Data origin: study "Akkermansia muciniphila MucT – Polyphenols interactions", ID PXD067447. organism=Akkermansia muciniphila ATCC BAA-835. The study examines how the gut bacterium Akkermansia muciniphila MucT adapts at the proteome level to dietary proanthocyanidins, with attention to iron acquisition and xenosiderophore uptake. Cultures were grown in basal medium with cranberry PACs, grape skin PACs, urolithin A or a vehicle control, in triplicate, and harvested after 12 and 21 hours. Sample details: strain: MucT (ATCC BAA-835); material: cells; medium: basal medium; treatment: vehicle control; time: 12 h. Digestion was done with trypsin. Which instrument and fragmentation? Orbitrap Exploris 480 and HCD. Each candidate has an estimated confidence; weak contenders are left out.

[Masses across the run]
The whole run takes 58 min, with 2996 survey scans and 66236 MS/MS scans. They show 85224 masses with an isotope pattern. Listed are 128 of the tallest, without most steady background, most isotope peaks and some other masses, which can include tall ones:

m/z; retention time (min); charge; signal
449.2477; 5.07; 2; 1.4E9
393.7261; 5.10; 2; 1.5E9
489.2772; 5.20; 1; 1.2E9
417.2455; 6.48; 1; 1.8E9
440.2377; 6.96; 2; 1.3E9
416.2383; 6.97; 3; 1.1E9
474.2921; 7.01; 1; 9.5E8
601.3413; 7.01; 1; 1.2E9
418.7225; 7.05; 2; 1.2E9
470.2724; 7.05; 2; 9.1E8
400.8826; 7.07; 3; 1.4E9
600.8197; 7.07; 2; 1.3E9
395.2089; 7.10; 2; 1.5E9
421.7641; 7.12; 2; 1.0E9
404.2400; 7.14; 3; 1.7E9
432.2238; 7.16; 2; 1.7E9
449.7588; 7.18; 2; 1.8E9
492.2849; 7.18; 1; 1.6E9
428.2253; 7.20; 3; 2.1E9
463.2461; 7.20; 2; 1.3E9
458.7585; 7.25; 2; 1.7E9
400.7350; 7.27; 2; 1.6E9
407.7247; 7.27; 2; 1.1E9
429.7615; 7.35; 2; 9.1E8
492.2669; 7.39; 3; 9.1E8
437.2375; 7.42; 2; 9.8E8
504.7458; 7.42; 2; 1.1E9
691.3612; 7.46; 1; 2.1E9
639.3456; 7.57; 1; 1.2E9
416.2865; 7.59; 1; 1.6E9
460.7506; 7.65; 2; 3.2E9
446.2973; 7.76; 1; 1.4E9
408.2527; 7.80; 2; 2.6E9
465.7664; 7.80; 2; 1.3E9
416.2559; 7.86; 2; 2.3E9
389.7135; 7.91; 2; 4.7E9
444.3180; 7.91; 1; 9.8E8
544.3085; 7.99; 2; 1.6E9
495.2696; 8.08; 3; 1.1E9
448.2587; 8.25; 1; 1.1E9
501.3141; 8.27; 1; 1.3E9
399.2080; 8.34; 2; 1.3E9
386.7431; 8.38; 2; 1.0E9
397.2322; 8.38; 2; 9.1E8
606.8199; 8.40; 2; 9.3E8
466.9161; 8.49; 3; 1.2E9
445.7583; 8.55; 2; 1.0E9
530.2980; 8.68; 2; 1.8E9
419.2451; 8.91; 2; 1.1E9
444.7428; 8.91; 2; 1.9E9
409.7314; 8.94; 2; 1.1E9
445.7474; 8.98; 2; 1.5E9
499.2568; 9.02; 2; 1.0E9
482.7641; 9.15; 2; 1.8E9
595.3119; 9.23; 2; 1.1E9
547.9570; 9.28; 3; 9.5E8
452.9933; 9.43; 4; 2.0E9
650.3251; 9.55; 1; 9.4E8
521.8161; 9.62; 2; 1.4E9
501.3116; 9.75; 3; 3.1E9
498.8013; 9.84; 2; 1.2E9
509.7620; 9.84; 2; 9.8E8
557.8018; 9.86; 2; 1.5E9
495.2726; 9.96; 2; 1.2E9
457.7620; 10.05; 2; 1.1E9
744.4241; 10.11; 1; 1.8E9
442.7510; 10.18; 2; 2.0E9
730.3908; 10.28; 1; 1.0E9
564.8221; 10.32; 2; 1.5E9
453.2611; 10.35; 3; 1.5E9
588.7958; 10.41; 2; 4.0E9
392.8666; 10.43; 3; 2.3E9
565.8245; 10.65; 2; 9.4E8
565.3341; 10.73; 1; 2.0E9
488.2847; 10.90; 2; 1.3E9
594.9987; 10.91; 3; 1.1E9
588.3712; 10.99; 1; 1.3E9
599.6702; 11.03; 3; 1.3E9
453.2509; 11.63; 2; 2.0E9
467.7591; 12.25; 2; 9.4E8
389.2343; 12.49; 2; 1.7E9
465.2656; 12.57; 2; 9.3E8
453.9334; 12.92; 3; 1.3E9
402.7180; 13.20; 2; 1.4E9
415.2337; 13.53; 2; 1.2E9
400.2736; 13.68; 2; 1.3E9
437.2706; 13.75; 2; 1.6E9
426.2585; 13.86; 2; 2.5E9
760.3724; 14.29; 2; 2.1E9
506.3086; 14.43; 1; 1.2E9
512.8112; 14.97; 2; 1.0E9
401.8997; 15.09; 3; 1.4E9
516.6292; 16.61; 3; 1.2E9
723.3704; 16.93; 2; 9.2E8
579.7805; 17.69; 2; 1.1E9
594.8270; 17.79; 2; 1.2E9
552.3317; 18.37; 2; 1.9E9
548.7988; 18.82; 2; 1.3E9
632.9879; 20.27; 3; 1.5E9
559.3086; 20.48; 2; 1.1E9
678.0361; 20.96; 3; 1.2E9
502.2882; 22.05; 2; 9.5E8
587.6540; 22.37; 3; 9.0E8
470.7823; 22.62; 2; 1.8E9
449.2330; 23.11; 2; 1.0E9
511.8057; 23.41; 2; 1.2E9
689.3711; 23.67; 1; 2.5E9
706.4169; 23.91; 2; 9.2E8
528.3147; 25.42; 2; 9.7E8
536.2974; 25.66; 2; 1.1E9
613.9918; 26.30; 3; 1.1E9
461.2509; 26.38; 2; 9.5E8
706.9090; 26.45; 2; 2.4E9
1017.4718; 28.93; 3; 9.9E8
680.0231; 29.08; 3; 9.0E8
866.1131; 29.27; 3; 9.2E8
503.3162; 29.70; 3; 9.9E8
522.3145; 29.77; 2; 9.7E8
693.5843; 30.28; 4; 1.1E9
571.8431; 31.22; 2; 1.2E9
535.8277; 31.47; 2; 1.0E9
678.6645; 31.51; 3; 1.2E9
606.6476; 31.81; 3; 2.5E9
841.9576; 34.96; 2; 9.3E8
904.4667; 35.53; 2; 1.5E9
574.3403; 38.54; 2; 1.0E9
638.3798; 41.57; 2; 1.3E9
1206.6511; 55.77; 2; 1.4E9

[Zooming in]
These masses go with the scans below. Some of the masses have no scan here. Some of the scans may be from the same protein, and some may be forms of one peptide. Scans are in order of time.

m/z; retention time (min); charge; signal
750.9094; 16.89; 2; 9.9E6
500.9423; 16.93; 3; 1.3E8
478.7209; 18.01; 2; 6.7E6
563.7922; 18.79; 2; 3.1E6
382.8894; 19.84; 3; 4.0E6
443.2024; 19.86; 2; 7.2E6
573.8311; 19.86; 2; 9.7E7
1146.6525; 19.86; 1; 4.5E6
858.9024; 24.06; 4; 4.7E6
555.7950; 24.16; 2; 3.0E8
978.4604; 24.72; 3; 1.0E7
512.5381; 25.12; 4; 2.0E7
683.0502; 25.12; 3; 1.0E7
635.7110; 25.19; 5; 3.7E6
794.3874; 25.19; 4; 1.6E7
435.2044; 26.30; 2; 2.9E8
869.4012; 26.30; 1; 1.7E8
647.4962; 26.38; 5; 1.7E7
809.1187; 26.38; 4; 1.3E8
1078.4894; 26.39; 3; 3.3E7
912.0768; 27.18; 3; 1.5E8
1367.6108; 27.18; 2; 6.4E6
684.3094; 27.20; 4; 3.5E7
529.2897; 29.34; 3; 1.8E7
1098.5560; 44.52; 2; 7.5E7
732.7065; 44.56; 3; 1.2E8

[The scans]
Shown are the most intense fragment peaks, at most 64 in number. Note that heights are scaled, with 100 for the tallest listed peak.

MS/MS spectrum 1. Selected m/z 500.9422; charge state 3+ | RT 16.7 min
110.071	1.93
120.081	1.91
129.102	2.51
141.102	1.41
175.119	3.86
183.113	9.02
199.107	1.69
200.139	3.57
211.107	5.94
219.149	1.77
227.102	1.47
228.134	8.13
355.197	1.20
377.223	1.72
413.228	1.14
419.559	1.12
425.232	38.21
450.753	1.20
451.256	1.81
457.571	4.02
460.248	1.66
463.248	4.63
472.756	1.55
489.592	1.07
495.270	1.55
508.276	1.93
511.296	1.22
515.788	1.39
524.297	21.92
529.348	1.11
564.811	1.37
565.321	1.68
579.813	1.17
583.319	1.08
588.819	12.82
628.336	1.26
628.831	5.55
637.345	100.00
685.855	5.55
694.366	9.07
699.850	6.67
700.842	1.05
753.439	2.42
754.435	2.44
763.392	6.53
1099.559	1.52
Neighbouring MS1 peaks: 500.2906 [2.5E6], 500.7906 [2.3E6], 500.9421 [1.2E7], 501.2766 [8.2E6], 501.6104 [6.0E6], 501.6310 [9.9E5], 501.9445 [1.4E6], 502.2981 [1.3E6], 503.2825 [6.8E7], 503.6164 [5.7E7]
Candidate: LNPEKRPGCFLAR 0.99
From: Phosphoenolpyruvate carboxykinase [GTP] (pckG, B2URF0)
Fragment annotation:
| m/z | ion |
|---|---|
| 637.345 | y11^2+ |
| 425.232 | y11^3+ |
| 524.297 | y9^2+ |
| 588.819 | y10^2+ |
| 694.366 | y12^2+ |
| 228.134 | b2 |
| 763.392 | y7 |
| 211.107 | b2-NH3 |
| 628.831 | y11-NH3^2+ |
| 685.855 | y12-NH3^2+ |
| 463.248 | y12^3+ |
| 175.119 | y1 |
| 200.139 | a2 |
| 120.081 | imm F |
| 199.107 | int PE-CO |
| 460.248 | y8^2+ |
| 495.270 | p-NH3^3+ |
| 227.102 | int PE |
| 515.788 | y9-NH3^2+ |
| 628.336 | b11^2+ |
| 511.296 | int PEKR |
| 355.197 | int PEK |
| 579.813 | y10-H2O^2+ |

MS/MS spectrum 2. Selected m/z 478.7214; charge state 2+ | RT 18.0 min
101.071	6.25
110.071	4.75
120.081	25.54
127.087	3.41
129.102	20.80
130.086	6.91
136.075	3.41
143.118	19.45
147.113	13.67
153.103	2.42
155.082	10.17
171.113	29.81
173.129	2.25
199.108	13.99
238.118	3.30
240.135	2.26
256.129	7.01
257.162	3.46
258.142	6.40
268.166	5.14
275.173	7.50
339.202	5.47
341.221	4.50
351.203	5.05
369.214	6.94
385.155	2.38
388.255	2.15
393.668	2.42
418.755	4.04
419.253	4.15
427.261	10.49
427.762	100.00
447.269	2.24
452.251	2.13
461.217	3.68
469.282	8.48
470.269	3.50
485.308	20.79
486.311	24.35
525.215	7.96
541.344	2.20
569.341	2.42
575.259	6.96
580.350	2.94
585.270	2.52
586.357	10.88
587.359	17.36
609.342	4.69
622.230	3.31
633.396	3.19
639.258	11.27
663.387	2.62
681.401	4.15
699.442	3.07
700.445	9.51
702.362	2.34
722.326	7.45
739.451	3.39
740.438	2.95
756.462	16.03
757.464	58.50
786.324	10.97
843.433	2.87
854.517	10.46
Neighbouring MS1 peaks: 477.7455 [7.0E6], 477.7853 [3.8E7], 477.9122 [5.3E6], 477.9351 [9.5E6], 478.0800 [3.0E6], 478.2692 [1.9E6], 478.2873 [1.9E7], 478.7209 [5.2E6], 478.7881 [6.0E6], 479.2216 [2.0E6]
Candidate: GLFNGC(pam)M(ox)K 0.65; else something else 0.35
From: Phosphoenolpyruvate carboxykinase [GTP] (pckG, B2URF0), if the peptide is right
Fragment annotation:
| m/z | ion |
|---|---|
| 171.113 | b2 |
| 120.081 | imm F |
| 129.102 | y1-H2O |
| 143.118 | a2 |
| 147.113 | y1 |
| 639.258 | y5 |
| 786.324 | y6 |
| 525.215 | y4 |
| 722.326 | y6-CH4SO |
| 575.259 | y5-CH4SO |
| 130.086 | y1-NH3 |
| 461.217 | y4-CH4SO |
| 622.230 | y5-NH3 |
| 153.103 | b2-H2O |
| 393.668 | y6^2+ |
| 385.155 | y6-NH3^2+ |

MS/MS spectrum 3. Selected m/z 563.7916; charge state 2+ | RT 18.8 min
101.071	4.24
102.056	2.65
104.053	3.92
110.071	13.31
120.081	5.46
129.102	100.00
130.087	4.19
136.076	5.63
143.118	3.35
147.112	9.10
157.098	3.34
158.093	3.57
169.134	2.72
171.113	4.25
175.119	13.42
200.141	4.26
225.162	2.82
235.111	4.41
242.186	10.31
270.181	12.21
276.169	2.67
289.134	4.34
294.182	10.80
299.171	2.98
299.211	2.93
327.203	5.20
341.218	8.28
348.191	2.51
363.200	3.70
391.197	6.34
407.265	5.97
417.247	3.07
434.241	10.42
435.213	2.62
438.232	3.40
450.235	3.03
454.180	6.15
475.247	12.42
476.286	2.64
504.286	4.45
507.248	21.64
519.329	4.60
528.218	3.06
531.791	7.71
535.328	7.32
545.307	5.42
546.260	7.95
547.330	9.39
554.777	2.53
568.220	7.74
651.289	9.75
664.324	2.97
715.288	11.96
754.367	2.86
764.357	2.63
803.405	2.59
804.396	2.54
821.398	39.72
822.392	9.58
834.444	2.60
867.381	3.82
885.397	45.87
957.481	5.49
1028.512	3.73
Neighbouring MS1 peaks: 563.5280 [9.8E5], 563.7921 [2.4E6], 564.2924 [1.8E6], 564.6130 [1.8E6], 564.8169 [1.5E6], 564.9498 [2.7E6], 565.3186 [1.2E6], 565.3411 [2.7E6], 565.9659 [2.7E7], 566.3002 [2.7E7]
Candidate: LKGLFNGCM(ox)K 0.99
From: Phosphoenolpyruvate carboxykinase [GTP] (pckG, B2URF0)
Fragment annotation:
| m/z | ion |
|---|---|
| 129.102 | y1-H2O |
| 885.397 | y8 |
| 821.398 | y8-CH4SO |
| 507.248 | y9^2+ |
| 475.247 | y9-CH4SO^2+ |
| 715.288 | y6 |
| 242.186 | b2 |
| 651.289 | y6-CH4SO |
| 147.112 | y1 |
| 568.220 | y5 |
| 531.791 | p-CH4SO^2+ |
| 454.180 | y4 |
| 120.081 | imm F |
| 130.087 | y1-NH3 |
| 104.053 | imm M |
| 299.211 | b3 |
| 225.162 | b2-NH3 |

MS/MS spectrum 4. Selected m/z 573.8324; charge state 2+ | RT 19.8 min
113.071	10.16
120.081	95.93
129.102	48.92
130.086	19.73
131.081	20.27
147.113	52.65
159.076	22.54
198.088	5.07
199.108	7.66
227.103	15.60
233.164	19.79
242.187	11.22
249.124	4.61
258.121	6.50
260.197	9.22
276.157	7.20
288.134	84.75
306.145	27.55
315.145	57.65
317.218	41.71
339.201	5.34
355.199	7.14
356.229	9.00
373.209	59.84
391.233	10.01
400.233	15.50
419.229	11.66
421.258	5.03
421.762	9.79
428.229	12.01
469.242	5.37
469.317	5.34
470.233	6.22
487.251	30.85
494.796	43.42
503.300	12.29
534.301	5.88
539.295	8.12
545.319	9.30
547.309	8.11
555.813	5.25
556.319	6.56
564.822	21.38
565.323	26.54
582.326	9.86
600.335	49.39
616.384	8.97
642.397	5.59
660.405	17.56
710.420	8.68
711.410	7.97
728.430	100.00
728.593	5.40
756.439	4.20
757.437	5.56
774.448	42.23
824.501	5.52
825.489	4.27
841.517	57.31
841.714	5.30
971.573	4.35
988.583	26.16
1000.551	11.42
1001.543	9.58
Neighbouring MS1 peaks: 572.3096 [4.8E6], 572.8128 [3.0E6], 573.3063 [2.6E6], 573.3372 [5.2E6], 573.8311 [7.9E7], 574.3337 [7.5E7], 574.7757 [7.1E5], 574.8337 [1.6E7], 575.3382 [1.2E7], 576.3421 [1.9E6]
Candidate: GTFIKLNPEK 0.99
From: Phosphoenolpyruvate carboxykinase [GTP] (pckG, B2URF0)
Fragment annotation:
| m/z | ion |
|---|---|
| 728.430 | y6 |
| 120.081 | imm F |
| 288.134 | b3-H2O |
| 373.209 | y3 |
| 841.517 | y7 |
| 147.113 | y1 |
| 600.335 | y5 |
| 129.102 | y1-H2O |
| 494.796 | y8^2+ |
| 774.448 | b7 |
| 487.251 | y4 |
| 306.145 | b3 |
| 565.323 | p-H2O^2+ isotope |
| 988.583 | y8 |
| 159.076 | b2 |
| 564.822 | p-H2O^2+ |
| 131.081 | a2 |
| 130.086 | y1-NH3 |
| 660.405 | b6 |
| 227.103 | int PE |
| 419.229 | b4 |
| 1000.551 | b9 |
| 242.187 | int IK |
| 391.233 | a4 |
| 582.326 | y5-H2O |
| 545.319 | y9^2+ |
| 356.229 | int KLN |
| 710.420 | y6-H2O |
| 711.410 | y6-NH3 |
| 199.108 | int PE-CO |
| 276.157 | y2 |
| 355.199 | y3-H2O |
| 642.397 | b6-H2O |
| 469.242 | y4-H2O |
| 469.317 | int IKLN |
| 421.258 | y7^2+ |
| 249.124 | int TF |
| 756.439 | b7-H2O |

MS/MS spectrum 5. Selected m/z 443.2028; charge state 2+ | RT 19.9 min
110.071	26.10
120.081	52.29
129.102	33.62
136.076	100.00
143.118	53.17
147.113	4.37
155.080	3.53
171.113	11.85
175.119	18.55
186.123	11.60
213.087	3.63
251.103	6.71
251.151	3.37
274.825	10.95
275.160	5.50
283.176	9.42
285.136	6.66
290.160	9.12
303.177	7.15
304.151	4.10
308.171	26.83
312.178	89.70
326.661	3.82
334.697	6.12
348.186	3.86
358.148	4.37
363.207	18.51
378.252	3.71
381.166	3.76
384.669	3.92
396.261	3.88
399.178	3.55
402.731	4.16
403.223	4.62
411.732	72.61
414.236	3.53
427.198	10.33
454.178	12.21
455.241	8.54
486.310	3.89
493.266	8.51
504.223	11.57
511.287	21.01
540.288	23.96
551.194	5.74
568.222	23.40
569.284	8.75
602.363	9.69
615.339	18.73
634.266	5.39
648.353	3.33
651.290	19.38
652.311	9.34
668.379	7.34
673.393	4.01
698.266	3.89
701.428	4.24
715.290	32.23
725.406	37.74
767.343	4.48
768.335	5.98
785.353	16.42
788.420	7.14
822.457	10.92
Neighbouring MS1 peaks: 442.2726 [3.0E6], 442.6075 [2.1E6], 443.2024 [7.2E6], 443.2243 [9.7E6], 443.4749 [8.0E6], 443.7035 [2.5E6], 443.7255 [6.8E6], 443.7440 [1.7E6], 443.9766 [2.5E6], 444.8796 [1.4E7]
Compared with scan 3, this peptide measures about 241.18 Da lighter. Recurring here: scan 3's y1, y4, y5 and y6.
Candidate: GLFNGCM(ox)K 0.99
From: Phosphoenolpyruvate carboxykinase [GTP] (pckG, B2URF0)
Fragment annotation:
| m/z | ion |
|---|---|
| 143.118 | a2 |
| 120.081 | imm F |
| 129.102 | y1-H2O |
| 715.290 | y6 |
| 568.222 | y5 |
| 651.290 | y6-CH4SO |
| 454.178 | y4 |
| 171.113 | b2 |
| 504.223 | y5-CH4SO |
| 551.194 | y5-NH3 |
| 147.113 | y1 |
| 358.148 | y6^2+ |
| 698.266 | y6-NH3 |
Likely co-fragmented peptide: GLHFNTDYPGKLDHR [z=4] - y1 175.119, b3 308.171, y2 312.178, b4 455.241, y4 540.288, b5 569.284, y5 668.379, y6 725.406, b7 785.353, y7 822.457

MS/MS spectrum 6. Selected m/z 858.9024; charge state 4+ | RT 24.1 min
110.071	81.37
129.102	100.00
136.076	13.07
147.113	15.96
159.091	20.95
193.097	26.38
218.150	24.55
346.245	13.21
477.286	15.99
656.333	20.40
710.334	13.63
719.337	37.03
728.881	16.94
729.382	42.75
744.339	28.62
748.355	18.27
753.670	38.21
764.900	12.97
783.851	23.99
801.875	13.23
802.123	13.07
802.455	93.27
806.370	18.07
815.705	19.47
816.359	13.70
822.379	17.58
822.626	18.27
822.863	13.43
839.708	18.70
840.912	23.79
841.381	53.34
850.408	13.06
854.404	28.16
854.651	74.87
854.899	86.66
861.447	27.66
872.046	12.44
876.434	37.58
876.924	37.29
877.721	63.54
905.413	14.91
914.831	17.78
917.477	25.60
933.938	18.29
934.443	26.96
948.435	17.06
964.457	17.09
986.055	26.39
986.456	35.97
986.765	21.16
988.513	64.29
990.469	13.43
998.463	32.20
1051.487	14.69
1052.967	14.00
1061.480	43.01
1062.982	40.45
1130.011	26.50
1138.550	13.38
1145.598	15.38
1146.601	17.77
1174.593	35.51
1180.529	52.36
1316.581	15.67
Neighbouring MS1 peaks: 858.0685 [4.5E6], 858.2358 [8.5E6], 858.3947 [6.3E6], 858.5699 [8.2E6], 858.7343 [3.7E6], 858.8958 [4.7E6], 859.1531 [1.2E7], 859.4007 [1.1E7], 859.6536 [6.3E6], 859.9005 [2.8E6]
Candidate: VEDRTFICSEKEEDAGPTNHWADPVEMKAK 0.99
From: Phosphoenolpyruvate carboxykinase [GTP] (pckG, B2URF0)
Fragment annotation:
| m/z | ion |
|---|---|
| 129.102 | y1-H2O |
| 802.455 | y7 |
| 854.899 | p-NH3^4+ isotope |
| 110.071 | imm H |
| 854.651 | p-NH3^4+ |
| 988.513 | y9 |
| 877.721 | b23^3+ |
| 841.381 | b14^2+ |
| 1180.529 | b10 |
| 1061.480 | b19^2+ |
| 1062.982 | y19^2+ |
| 753.670 | b20^3+ |
| 876.434 | y16^2+ |
| 719.337 | b12^2+ |
| 1174.593 | y10 |
| 998.463 | y18^2+ |
| 854.404 | p-H2O^4+ |
| 861.447 | b7 |
| 934.443 | y17^2+ isotope |
| 1130.011 | b20^2+ |
| 917.477 | y8 |
| 218.150 | y2 |
| 783.851 | b13^2+ |
| 840.912 | y15^2+ |
| 159.091 | imm W |
| 656.333 | y11^2+ |
| 815.705 | b21^3+ |
| 933.938 | y17^2+ |
| 748.355 | b6 |
| 964.457 | b8 |
| 477.286 | y4 |
| 147.113 | y1 |
| 905.413 | b16^2+ |
| 1051.487 | b9 |
| 1052.967 | b19-NH3^2+ |
| 710.334 | b12-H2O^2+ |
| 801.875 | y28^4+ |
| 346.245 | y3 |
| 802.123 | y28^4+ isotope |

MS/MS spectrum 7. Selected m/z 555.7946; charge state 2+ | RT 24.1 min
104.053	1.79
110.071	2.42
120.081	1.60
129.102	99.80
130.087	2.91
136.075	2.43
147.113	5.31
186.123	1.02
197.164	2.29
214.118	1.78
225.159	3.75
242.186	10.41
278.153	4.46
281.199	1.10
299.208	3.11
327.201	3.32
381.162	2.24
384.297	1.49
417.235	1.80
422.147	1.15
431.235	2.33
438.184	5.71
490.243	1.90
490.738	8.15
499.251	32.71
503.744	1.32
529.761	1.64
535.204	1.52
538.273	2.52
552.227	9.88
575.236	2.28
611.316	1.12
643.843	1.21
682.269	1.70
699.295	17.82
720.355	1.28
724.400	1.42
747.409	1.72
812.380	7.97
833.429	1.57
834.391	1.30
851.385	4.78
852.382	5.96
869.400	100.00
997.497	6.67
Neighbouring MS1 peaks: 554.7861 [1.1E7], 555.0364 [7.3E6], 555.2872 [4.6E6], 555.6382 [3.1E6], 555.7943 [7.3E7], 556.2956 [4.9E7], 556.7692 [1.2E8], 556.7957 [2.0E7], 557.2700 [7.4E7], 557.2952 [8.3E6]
Against scan 3, the neutral mass is about 15.99 Da lighter. Shared peaks include that scan's b2, b3 and y1. Shifted by that mass, divided by the ion's charge: scan 3's y4 to 438.184, y5 to 552.227, y6 to 699.295, y8 to 869.400, y9^2+ to 499.251.
Candidate: LKGLFNGCMK 0.99
From: Phosphoenolpyruvate carboxykinase [GTP] (pckG, B2URF0)
Fragment annotation:
| m/z | ion |
|---|---|
| 869.400 | y8 |
| 129.102 | y1-H2O |
| 499.251 | y9^2+ |
| 699.295 | y6 |
| 242.186 | b2 |
| 552.227 | y5 |
| 490.738 | y9-NH3^2+ |
| 812.380 | y7 |
| 997.497 | y9 |
| 852.382 | y8-NH3 |
| 438.184 | y4 |
| 147.113 | y1 |
| 278.153 | y2 |
| 225.159 | b2-NH3 |
| 299.208 | b3 |
| 130.087 | y1-NH3 |
| 381.162 | y3 |
| 104.053 | imm M |
| 682.269 | y6-NH3 |
| 120.081 | imm F |
| 833.429 | b8 |
| 535.204 | y5-NH3 |
| 422.147 | int FNGC |
| 281.199 | b3-H2O |
| 186.123 | int KG |

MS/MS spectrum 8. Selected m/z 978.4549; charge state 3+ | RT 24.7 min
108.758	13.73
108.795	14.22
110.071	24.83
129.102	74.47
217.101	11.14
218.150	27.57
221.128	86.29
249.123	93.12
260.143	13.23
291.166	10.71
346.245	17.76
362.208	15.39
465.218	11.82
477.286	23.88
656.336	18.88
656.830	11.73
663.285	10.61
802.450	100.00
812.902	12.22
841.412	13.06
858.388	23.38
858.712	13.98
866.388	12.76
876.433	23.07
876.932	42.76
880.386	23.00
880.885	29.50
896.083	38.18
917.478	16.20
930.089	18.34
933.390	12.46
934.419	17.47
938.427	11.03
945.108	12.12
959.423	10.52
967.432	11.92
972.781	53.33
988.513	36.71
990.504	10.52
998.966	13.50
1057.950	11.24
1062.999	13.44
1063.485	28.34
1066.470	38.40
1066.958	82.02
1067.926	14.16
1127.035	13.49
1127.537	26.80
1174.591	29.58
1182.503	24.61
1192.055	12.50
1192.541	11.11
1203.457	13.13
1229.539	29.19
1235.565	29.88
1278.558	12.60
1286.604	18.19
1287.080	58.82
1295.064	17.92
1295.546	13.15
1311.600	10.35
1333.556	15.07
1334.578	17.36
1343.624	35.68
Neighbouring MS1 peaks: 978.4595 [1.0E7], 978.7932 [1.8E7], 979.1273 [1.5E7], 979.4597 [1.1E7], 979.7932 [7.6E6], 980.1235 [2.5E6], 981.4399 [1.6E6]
Relative to scan 6, this peptide measures about 499.24 Da lighter. Shared peaks include scan 6's y4, y7, y8, y9, y10, y11^2+, y16^2+ and y19^2+. Moved by the same mass, divided by the ion's charge: that scan's b6 to 249.123 (b2 here), b7 to 362.208 (b3 here), b8 to 465.218 (b4 here), b20^2+ to 880.386 (b16^2+ here).
Candidate: TFICSEKEEDAGPTNHWADPVEMKAK 0.99
From: Phosphoenolpyruvate carboxykinase [GTP] (pckG, B2URF0)
Fragment annotation:
| m/z | ion |
|---|---|
| 802.450 | y7 |
| 249.123 | b2 |
| 221.128 | a2 |
| 129.102 | y1-H2O |
| 972.781 | p-NH3^3+ |
| 876.932 | y16^2+ isotope |
| 1066.470 | b19^2+ |
| 988.513 | y9 |
| 1174.591 | y10 |
| 880.885 | b16^2+ isotope |
| 218.150 | y2 |
| 1127.537 | y20^2+ isotope |
| 110.071 | imm H |
| 1182.503 | b10 |
| 477.286 | y4 |
| 876.433 | y16^2+ |
| 880.386 | b16^2+ |
| 656.336 | y11^2+ |
| 346.245 | y3 |
| 917.478 | y8 |
| 362.208 | b3 |
| 1127.035 | y20^2+ |
| 1062.999 | y19^2+ |
| 260.143 | int MK |
| 465.218 | b4 |
| 1057.950 | b19-NH3^2+ |
| 217.101 | int IC |
| 938.427 | b8 |
| 663.285 | b6-H2O |

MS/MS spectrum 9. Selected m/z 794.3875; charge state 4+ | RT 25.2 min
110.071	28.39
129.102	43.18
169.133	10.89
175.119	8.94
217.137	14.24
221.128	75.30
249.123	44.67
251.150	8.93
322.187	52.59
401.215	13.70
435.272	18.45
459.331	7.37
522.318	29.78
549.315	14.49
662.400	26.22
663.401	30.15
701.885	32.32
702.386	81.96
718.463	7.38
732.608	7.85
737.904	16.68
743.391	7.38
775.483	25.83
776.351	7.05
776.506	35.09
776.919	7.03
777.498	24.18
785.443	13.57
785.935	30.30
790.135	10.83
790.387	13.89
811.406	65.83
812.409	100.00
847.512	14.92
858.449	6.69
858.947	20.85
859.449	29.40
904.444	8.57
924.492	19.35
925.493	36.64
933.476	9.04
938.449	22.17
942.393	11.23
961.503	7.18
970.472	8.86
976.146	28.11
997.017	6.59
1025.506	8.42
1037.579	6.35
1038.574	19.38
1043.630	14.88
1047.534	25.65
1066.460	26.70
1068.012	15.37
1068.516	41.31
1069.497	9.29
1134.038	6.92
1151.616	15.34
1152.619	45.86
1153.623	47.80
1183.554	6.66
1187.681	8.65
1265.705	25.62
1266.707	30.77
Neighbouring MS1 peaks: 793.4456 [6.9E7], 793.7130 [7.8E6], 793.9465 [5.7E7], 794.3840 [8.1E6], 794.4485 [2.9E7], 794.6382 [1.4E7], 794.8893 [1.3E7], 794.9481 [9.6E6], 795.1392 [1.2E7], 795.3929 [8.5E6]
Against scan 8, the neutral mass is about 241.18 Da heavier. The peaks in common include scan 8's b2 and b19^2+. Shifted by that mass, divided by the ion's charge: scan 8's y2 to 459.331 (y4 here), y4 to 718.463 (y6 here), y7 to 1043.630 (y9 here), y11^2+ to 776.919 (y13^2+ here), y16^2+ to 997.017 (y18^2+ here).
Candidate: TFICSEKEEDAGPTNHWADPVEMKAKLK 0.90
From: Phosphoenolpyruvate carboxykinase [GTP] (pckG, B2URF0)
Fragment annotation:
| m/z | ion |
|---|---|
| 221.128 | a2 |
| 249.123 | b2 |
| 129.102 | y1-H2O |
| 522.318 | y9^2+ |
| 110.071 | imm H |
| 976.146 | y26^3+ |
| 1066.460 | b19^2+ |
| 938.449 | y25^3+ |
| 924.492 | y16-NH3^2+ |
| 847.512 | y7 |
| 1043.630 | y9 |
| 790.387 | p-NH3^4+ isotope |
| 790.135 | p-NH3^4+ |
| 718.463 | y6 |
| 459.331 | y4 |
| 961.503 | y17^2+ |
| 776.919 | y13^2+ |
| 997.017 | y18^2+ |
Likely co-fragmented peptide: IAHLNLLPQGQPER [z=2] - y1 175.119, b3 322.187, y3 401.215, b4 435.272, b5 549.315, b6 662.400, b7 775.483, y7 811.406, y9 1037.579, y10 1151.616

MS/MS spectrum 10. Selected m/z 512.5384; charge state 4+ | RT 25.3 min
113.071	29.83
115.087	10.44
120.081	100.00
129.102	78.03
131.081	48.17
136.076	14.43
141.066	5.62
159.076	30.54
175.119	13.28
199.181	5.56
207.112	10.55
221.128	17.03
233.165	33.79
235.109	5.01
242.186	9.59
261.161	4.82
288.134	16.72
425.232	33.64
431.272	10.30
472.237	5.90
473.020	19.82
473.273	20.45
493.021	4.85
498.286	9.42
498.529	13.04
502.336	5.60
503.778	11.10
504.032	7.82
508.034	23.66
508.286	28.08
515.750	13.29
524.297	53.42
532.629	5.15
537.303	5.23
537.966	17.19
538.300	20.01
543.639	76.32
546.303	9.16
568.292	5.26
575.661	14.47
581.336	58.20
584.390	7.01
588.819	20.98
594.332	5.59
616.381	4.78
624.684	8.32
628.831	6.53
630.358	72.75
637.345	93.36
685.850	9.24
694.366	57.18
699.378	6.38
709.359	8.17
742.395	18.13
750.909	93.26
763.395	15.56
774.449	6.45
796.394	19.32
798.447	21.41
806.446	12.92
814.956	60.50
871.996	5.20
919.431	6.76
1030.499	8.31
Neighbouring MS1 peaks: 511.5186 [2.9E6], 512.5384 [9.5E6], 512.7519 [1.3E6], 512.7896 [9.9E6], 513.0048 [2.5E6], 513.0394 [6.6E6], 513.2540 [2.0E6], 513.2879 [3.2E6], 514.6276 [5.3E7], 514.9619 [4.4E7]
Relative to scan 1, the neutral mass is about 546.32 Da heavier. The peaks in common include scan 1's y1, y7, y9^2+, y10^2+, y11^2+, y11^3+ and y12^2+. Shifted by that mass: that scan's b2 to 774.449 (b7 here).
Candidate: GTFIKLNPEKRPGCFLAR 0.99
From: Phosphoenolpyruvate carboxykinase [GTP] (pckG, B2URF0)
Fragment annotation:
| m/z | ion |
|---|---|
| 120.081 | imm F |
| 637.345 | y11^2+ |
| 750.909 | y13^2+ |
| 543.639 | y14^3+ |
| 630.358 | y16^3+ |
| 814.956 | y14^2+ |
| 581.336 | y15^3+ |
| 694.366 | y12^2+ |
| 524.297 | y9^2+ |
| 131.081 | a2 |
| 233.165 | int FI-CO |
| 425.232 | y11^3+ |
| 159.076 | b2 |
| 508.286 | p-H2O^4+ isotope |
| 508.034 | p-H2O^4+ |
| 588.819 | y10^2+ |
| 473.273 | y16^4+ isotope |
| 473.020 | y16^4+ |
| 742.395 | y13-NH3^2+ |
| 288.134 | b3-H2O |
| 763.395 | y7 |
| 175.119 | y1 |
| 806.446 | y14-NH3^2+ |
| 242.186 | int IK |
| 685.850 | y12-NH3^2+ |
| 628.831 | y11-NH3^2+ |
| 774.449 | b7 |
| 141.066 | b2-H2O |
| 502.336 | int FIKL |
| 261.161 | int FI |

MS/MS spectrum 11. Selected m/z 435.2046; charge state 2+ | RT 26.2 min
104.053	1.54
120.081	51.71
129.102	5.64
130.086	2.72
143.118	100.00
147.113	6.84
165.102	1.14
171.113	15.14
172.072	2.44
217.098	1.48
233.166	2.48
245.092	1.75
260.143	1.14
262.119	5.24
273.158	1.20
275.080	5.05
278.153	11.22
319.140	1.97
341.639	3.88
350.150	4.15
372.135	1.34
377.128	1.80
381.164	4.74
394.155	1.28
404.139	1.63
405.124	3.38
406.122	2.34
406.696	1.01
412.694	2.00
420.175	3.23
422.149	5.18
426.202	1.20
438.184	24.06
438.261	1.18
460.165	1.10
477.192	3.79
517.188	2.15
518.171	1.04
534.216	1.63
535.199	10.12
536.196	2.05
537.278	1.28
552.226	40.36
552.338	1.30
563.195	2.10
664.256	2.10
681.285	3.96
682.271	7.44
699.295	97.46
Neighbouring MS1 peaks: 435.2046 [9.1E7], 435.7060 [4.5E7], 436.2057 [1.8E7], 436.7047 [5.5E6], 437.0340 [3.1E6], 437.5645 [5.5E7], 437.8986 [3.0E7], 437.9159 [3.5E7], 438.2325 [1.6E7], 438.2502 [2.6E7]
Relative to scan 5, this peptide measures about 16.00 Da lighter. Shared peaks include scan 5's b2 and y1. Moved by the same mass, divided by the ion's charge: scan 5's y4 to 438.184, y5 to 552.226, y6 to 699.295, y6^2+ to 350.150.
Candidate: GLFNGCMK 0.99
From: Phosphoenolpyruvate carboxykinase [GTP] (pckG, B2URF0)
Fragment annotation:
| m/z | ion |
|---|---|
| 143.118 | a2 |
| 699.295 | y6 |
| 120.081 | imm F |
| 552.226 | y5 |
| 438.184 | y4 |
| 171.113 | b2 |
| 278.153 | y2 |
| 535.199 | y5-NH3 |
| 682.271 | y6-NH3 |
| 147.113 | y1 |
| 129.102 | y1-H2O |
| 262.119 | int FN |
| 422.149 | int FNGC |
| 275.080 | int NGC |
| 381.164 | y3 |
| 350.150 | y6^2+ |
| 341.639 | y6-NH3^2+ |
| 420.175 | y4-H2O |
| 130.086 | y1-NH3 |
| 172.072 | int NG |
| 406.122 | int NGCM |
| 319.140 | int FNG |
| 104.053 | imm M |
| 426.202 | p-H2O^2+ |
| 260.143 | y2-H2O |
| 406.696 | y7^2+ |

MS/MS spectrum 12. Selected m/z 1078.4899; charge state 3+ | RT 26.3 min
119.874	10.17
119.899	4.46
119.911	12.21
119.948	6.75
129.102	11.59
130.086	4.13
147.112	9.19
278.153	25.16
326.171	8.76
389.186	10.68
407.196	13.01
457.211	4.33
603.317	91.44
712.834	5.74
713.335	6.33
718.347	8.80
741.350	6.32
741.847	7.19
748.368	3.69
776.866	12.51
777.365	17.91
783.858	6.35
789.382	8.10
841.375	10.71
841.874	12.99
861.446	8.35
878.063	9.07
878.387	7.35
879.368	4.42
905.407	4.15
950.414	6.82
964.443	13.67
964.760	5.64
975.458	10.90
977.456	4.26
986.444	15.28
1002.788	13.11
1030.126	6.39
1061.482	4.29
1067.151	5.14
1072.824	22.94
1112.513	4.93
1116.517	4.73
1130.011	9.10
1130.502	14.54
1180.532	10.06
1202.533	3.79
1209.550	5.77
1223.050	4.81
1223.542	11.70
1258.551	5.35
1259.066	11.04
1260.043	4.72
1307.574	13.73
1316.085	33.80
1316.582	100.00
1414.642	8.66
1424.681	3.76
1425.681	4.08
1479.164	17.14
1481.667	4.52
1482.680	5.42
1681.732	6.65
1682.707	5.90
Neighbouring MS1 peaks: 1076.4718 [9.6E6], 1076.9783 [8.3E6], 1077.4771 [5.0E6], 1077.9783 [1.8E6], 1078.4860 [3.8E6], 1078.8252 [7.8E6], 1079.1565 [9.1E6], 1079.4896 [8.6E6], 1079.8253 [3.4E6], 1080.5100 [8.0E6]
Relative to scan 6, the neutral mass is about 199.13 Da lighter. Shared peaks include scan 6's b8, b10, b13^2+, b14^2+, b16^2+, b19^2+, b20^2+ and y1. Moved by the same mass: that scan's y4 to 278.153 (y2 here), y7 to 603.317 (y5 here), y8 to 718.347 (y6 here), y9 to 789.382 (y7 here), y10 to 975.458 (y8 here).
Candidate: VEDRTFICSEKEEDAGPTNHWADPVEMK 0.99
From: Phosphoenolpyruvate carboxykinase [GTP] (pckG, B2URF0)
Fragment annotation:
| m/z | ion |
|---|---|
| 1316.582 | b23^2+ isotope |
| 603.317 | y5 |
| 1316.085 | b23^2+ |
| 278.153 | y2 |
| 1072.824 | p-NH3^3+ |
| 777.365 | y14^2+ isotope |
| 1307.574 | b23-NH3^2+ |
| 964.443 | b8 |
| 407.196 | y3 |
| 841.874 | b14^2+ isotope |
| 776.866 | y14^2+ |
| 1223.542 | b21^2+ isotope |
| 129.102 | y1-H2O |
| 975.458 | y8 |
| 841.375 | b14^2+ |
| 389.186 | y3-H2O |
| 1180.532 | b10 |
| 147.112 | y1 |
| 1130.011 | b20^2+ |
| 718.347 | y6 |
| 326.171 | int PVE |
| 861.446 | b7 |
| 789.382 | y7 |
| 741.847 | y13^2+ isotope |
| 1681.732 | b14 |
| 783.858 | b13^2+ |
| 713.335 | y12^2+ isotope |
| 741.350 | y13^2+ |
| 1209.550 | y10-NH3 |
| 712.834 | y12^2+ |
| 1482.680 | y13 isotope |
| 1258.551 | b22^2+ |
| 1112.513 | y9 |
| 1223.050 | b21^2+ |
| 1481.667 | y13 |
| 457.211 | int PVEM |
| 1061.482 | b19^2+ |
| 905.407 | b16^2+ |
| 130.086 | y1-NH3 |
| 1425.681 | y12 isotope |
| 1424.681 | y12 |
| 748.368 | b6 |

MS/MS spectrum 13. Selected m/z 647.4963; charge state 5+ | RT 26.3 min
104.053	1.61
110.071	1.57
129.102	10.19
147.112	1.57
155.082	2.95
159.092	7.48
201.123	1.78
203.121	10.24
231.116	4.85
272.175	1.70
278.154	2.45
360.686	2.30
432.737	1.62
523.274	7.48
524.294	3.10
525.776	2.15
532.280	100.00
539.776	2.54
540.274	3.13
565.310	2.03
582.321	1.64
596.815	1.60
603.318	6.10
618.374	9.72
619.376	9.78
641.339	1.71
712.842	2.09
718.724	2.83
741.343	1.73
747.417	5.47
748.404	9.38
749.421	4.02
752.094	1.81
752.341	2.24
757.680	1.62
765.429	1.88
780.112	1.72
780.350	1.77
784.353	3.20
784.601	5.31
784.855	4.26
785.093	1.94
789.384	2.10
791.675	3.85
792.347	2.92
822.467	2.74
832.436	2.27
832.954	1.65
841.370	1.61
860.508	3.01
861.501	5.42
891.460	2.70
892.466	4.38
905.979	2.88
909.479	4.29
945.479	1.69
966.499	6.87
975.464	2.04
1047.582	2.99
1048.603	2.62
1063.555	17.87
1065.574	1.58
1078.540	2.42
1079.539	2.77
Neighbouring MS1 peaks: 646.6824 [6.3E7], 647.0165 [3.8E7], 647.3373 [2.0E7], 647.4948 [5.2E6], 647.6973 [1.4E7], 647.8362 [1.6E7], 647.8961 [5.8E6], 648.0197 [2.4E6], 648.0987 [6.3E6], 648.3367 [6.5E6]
Same neutral mass as scan 12, in a different charge state and at about the same time. The peaks in common include scan 12's b14^2+, y1, y2, y5, y7, y8, y12^2+ and y13^2+.
Candidate: VEDRTFICSEKEEDAGPTNHWADPVEMK 0.90
From: Phosphoenolpyruvate carboxykinase [GTP] (pckG, B2URF0)
Fragment annotation:
| m/z | ion |
|---|---|
| 129.102 | y1-H2O |
| 159.092 | imm W |
| 603.318 | y5 |
| 791.675 | y21^3+ |
| 278.154 | y2 |
| 789.384 | y7 |
| 712.842 | y12^2+ |
| 975.464 | y8 |
| 201.123 | a2 |
| 741.343 | y13^2+ |
| 841.370 | b14^2+ |
| 104.053 | imm M |
| 110.071 | imm H |
| 147.112 | y1 |
Likely co-fragmented peptide: MVPGSGSINYLR [z=2] - b2 231.116, y4 565.310, y6 765.429, y8 909.479, y9 966.499, y10 1063.555

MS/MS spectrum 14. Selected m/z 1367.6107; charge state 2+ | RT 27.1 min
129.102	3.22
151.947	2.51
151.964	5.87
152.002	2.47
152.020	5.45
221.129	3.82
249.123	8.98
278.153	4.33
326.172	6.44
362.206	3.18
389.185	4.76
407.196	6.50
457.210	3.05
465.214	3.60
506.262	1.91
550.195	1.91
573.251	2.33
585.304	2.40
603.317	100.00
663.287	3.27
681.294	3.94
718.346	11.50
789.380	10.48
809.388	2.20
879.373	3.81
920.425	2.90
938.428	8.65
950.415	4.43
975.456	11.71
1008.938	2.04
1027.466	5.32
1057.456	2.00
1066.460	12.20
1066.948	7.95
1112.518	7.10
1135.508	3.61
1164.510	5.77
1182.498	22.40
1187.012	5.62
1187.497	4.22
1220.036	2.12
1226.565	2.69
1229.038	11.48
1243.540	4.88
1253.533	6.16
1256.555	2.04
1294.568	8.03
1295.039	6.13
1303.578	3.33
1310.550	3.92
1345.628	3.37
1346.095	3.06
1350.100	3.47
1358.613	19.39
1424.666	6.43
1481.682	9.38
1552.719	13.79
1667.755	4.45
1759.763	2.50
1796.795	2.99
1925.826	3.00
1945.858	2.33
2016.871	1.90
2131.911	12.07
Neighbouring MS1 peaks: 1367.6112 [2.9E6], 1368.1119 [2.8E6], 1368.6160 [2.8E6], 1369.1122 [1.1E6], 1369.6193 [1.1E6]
Relative to scan 8, the neutral mass is about 199.14 Da lighter. The peaks in common include that scan's b2, b3, b4, b8, b10 and b19^2+. Moved by the same mass: scan 8's y4 to 278.153 (y2 here), y7 to 603.317 (y5 here), y8 to 718.346 (y6 here), y9 to 789.380 (y7 here), y10 to 975.456 (y8 here).
Candidate: TFICSEKEEDAGPTNHWADPVEMK 0.99
From: Phosphoenolpyruvate carboxykinase [GTP] (pckG, B2URF0)
Fragment annotation:
| m/z | ion |
|---|---|
| 603.317 | y5 |
| 1182.498 | b10 |
| 1358.613 | p-H2O^2+ |
| 1552.719 | y14 |
| 1066.460 | b19^2+ |
| 2131.911 | b19 |
| 975.456 | y8 |
| 718.346 | y6 |
| 1229.038 | b22^2+ |
| 789.380 | y7 |
| 1481.682 | y13 |
| 249.123 | b2 |
| 938.428 | b8 |
| 1294.568 | b23^2+ |
| 1112.518 | y9 |
| 407.196 | y3 |
| 326.172 | int PVE |
| 1424.666 | y12 |
| 1253.533 | b11 |
| 1164.510 | b21^2+ |
| 1187.012 | y21^2+ |
| 1027.466 | y18^2+ |
| 1243.540 | y22^2+ |
| 389.185 | y3-H2O |
| 1667.755 | y15 |
| 278.153 | y2 |
| 681.294 | b6 |
| 1310.550 | b12 |
| 221.129 | a2 |
| 1135.508 | y20^2+ |
| 465.214 | b4 |
| 663.287 | b6-H2O |
| 129.102 | y1-H2O |
| 362.206 | b3 |
| 457.210 | int PVEM |
| 1925.826 | y17 |
| 1796.795 | y16 |
| 920.425 | b8-H2O |
| 1226.565 | y10 |
| 1759.763 | b16 |
| 585.304 | y5-H2O |
| 1945.858 | b17 |
| 809.388 | b7 |
| 1220.036 | b22-H2O^2+ |
| 1008.938 | b18^2+ |
| 1057.456 | b19-H2O^2+ |
| 506.262 | y4 |
| 2016.871 | b18 |

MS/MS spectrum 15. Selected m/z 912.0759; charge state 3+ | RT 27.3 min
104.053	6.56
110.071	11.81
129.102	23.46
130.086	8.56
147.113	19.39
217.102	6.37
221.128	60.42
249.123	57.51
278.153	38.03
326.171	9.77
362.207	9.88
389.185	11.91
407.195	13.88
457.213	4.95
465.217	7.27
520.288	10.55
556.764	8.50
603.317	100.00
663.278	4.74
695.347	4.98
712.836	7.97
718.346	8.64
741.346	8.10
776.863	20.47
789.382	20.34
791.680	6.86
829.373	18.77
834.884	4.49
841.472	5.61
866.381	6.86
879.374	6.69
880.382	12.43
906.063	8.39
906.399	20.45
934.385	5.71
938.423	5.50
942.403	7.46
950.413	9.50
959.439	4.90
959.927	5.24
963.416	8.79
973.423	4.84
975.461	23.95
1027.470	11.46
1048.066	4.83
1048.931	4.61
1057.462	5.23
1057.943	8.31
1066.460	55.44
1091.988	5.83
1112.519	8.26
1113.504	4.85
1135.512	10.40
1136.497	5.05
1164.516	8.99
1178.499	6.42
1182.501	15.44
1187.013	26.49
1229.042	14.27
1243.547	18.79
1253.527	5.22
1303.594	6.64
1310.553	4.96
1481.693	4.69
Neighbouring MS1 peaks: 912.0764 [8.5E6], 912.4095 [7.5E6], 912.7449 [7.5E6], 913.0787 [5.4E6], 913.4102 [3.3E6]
The same neutral mass as scan 14, at another charge and at about the same time. The peaks in common include that scan's y7, y8, y9, y13, y18^2+, y20^2+, y21^2+ and y22^2+.
Candidate: TFICSEKEEDAGPTNHWADPVEMK 0.99
From: Phosphoenolpyruvate carboxykinase [GTP] (pckG, B2URF0)
Fragment annotation:
| m/z | ion |
|---|---|
| 603.317 | y5 |
| 221.128 | a2 |
| 249.123 | b2 |
| 1066.460 | b19^2+ |
| 278.153 | y2 |
| 1187.013 | y21^2+ |
| 975.461 | y8 |
| 129.102 | y1-H2O |
| 776.863 | y14^2+ |
| 906.399 | p-NH3^3+ |
| 789.382 | y7 |
| 147.113 | y1 |
| 1243.547 | y22^2+ |
| 829.373 | y22^3+ |
| 1182.501 | b10 |
| 1229.042 | b22^2+ |
| 407.195 | y3 |
| 880.382 | b16^2+ |
| 389.185 | y3-H2O |
| 110.071 | imm H |
| 1027.470 | y18^2+ |
| 1135.512 | y20^2+ |
| 362.207 | b3 |
| 326.171 | int PVE |
| 1164.516 | b21^2+ |
| 963.416 | y17^2+ |
| 718.346 | y6 |
| 130.086 | y1-NH3 |
| 556.764 | y9^2+ |
| 906.063 | p-H2O^3+ |
| 1057.943 | b19-NH3^2+ |
| 1112.519 | y9 |
| 741.346 | y13^2+ |
| 712.836 | y12^2+ |
| 465.217 | b4 |
| 791.680 | y21^3+ |
| 104.053 | imm M |
| 1178.499 | y21-NH3^2+ |
| 217.102 | int IC |
| 1091.988 | y19^2+ |
| 938.423 | b8 |
| 1057.462 | b19-H2O^2+ |
| 1253.527 | b11 |
| 1310.553 | b12 |
| 457.213 | int PVEM |
| 973.423 | b17^2+ |
| 663.278 | b6-H2O |
| 1481.693 | y13 |

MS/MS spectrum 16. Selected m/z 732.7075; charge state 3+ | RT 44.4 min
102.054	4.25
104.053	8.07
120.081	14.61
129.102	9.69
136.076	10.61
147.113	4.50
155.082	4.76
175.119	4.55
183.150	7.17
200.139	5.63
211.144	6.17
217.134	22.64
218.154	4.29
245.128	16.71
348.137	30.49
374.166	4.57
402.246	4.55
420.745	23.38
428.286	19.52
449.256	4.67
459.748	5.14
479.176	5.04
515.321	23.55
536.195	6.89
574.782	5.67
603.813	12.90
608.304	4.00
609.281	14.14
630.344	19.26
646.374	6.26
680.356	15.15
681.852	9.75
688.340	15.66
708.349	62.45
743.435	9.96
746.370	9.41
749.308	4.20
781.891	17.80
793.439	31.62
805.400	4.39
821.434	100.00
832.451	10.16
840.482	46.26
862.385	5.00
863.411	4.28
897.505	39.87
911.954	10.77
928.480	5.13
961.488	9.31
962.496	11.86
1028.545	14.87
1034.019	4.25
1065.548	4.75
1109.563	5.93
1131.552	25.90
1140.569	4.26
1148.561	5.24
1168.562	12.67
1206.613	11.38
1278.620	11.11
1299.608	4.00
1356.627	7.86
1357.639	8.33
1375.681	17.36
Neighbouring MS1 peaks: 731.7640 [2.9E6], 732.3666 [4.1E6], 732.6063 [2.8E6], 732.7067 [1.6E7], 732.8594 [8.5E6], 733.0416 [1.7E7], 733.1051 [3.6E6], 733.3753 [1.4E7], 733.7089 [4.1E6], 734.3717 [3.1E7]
Candidate: GRTMYVIPFCMGPLDSPLAK 0.99
From: Phosphoenolpyruvate carboxykinase [GTP] (pckG, B2URF0)
Fragment annotation:
| m/z | ion |
|---|---|
| 821.434 | b7 |
| 708.349 | b6 |
| 840.482 | y8 |
| 897.505 | y9 |
| 793.439 | a7 |
| 348.137 | int PFC |
| 1131.552 | y11 |
| 515.321 | y5 |
| 420.745 | y8^2+ |
| 217.134 | int PF-CO |
| 428.286 | y4 |
| 630.344 | y6 |
| 1375.681 | y13 |
| 245.128 | int PF |
| 688.340 | y13^2+ |
| 680.356 | a6 |
| 1028.545 | y10 |
| 120.081 | imm F |
| 609.281 | b5 |
| 1168.562 | b10 |
| 1278.620 | y12 |
| 136.076 | imm Y |
| 743.435 | y7 |
| 129.102 | y1-H2O |
| 1357.639 | b12 isotope |
| 104.053 | imm M |
| 1356.627 | b12 |
| 183.150 | int IP-CO |
| 211.144 | int IP |
| 200.139 | y2-H2O |
| 459.748 | b8^2+ |
| 479.176 | int PFCM |
| 155.082 | int GP |
| 1065.548 | b9 |
| 449.256 | y9^2+ |
| 147.113 | y1 |
| 1140.569 | a10 |
| 1299.608 | b11 |
Likely co-fragmented peptide: SGNPFEWMLVQR [z=2] - y1 175.119, y3 402.246, y5 646.374, y6 832.451, y7 961.488

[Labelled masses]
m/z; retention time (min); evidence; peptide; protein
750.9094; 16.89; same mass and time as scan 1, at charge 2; LNPEKRPGCFLAR; pckG
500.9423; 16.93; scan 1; LNPEKRPGCFLAR; pckG
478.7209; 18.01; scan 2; GLFNGC(pam)M(ox)K (uncertain); pckG, if the peptide is right
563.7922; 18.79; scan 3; LKGLFNGCM(ox)K; pckG
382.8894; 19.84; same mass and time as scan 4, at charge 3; GTFIKLNPEK; pckG
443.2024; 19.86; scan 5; GLFNGCM(ox)K; pckG
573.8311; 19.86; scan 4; GTFIKLNPEK; pckG
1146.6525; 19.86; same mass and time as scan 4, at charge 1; GTFIKLNPEK; pckG
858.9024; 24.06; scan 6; VEDRTFICSEKEEDAGPTNHWADPVEMKAK; pckG
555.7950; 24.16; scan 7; LKGLFNGCMK; pckG
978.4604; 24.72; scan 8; TFICSEKEEDAGPTNHWADPVEMKAK; pckG
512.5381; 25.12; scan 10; GTFIKLNPEKRPGCFLAR; pckG
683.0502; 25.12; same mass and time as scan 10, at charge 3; GTFIKLNPEKRPGCFLAR; pckG
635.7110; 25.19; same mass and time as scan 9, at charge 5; TFICSEKEEDAGPTNHWADPVEMKAKLK; pckG
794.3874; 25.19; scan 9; TFICSEKEEDAGPTNHWADPVEMKAKLK; pckG
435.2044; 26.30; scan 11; GLFNGCMK; pckG
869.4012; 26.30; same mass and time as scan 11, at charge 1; GLFNGCMK; pckG
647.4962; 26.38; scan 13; VEDRTFICSEKEEDAGPTNHWADPVEMK; pckG
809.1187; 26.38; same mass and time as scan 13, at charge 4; VEDRTFICSEKEEDAGPTNHWADPVEMK; pckG
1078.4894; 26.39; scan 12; VEDRTFICSEKEEDAGPTNHWADPVEMK; pckG
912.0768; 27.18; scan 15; TFICSEKEEDAGPTNHWADPVEMK; pckG
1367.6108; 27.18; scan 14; TFICSEKEEDAGPTNHWADPVEMK; pckG
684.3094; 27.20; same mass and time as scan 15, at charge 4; TFICSEKEEDAGPTNHWADPVEMK; pckG
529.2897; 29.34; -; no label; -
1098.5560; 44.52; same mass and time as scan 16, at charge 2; GRTMYVIPFCMGPLDSPLAK; pckG
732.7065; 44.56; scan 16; GRTMYVIPFCMGPLDSPLAK; pckG

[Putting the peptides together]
- Scans 1, 3, 4, 5, 6, 7, 8, 9, 10, 11, 12, 13, 14, 15 and 16: 11 peptides of Phosphoenolpyruvate carboxykinase [GTP] (pckG, B2URF0). These scans cover residues 45-62 and 71-130 of its 608 residues. Scan 2 may belong here too.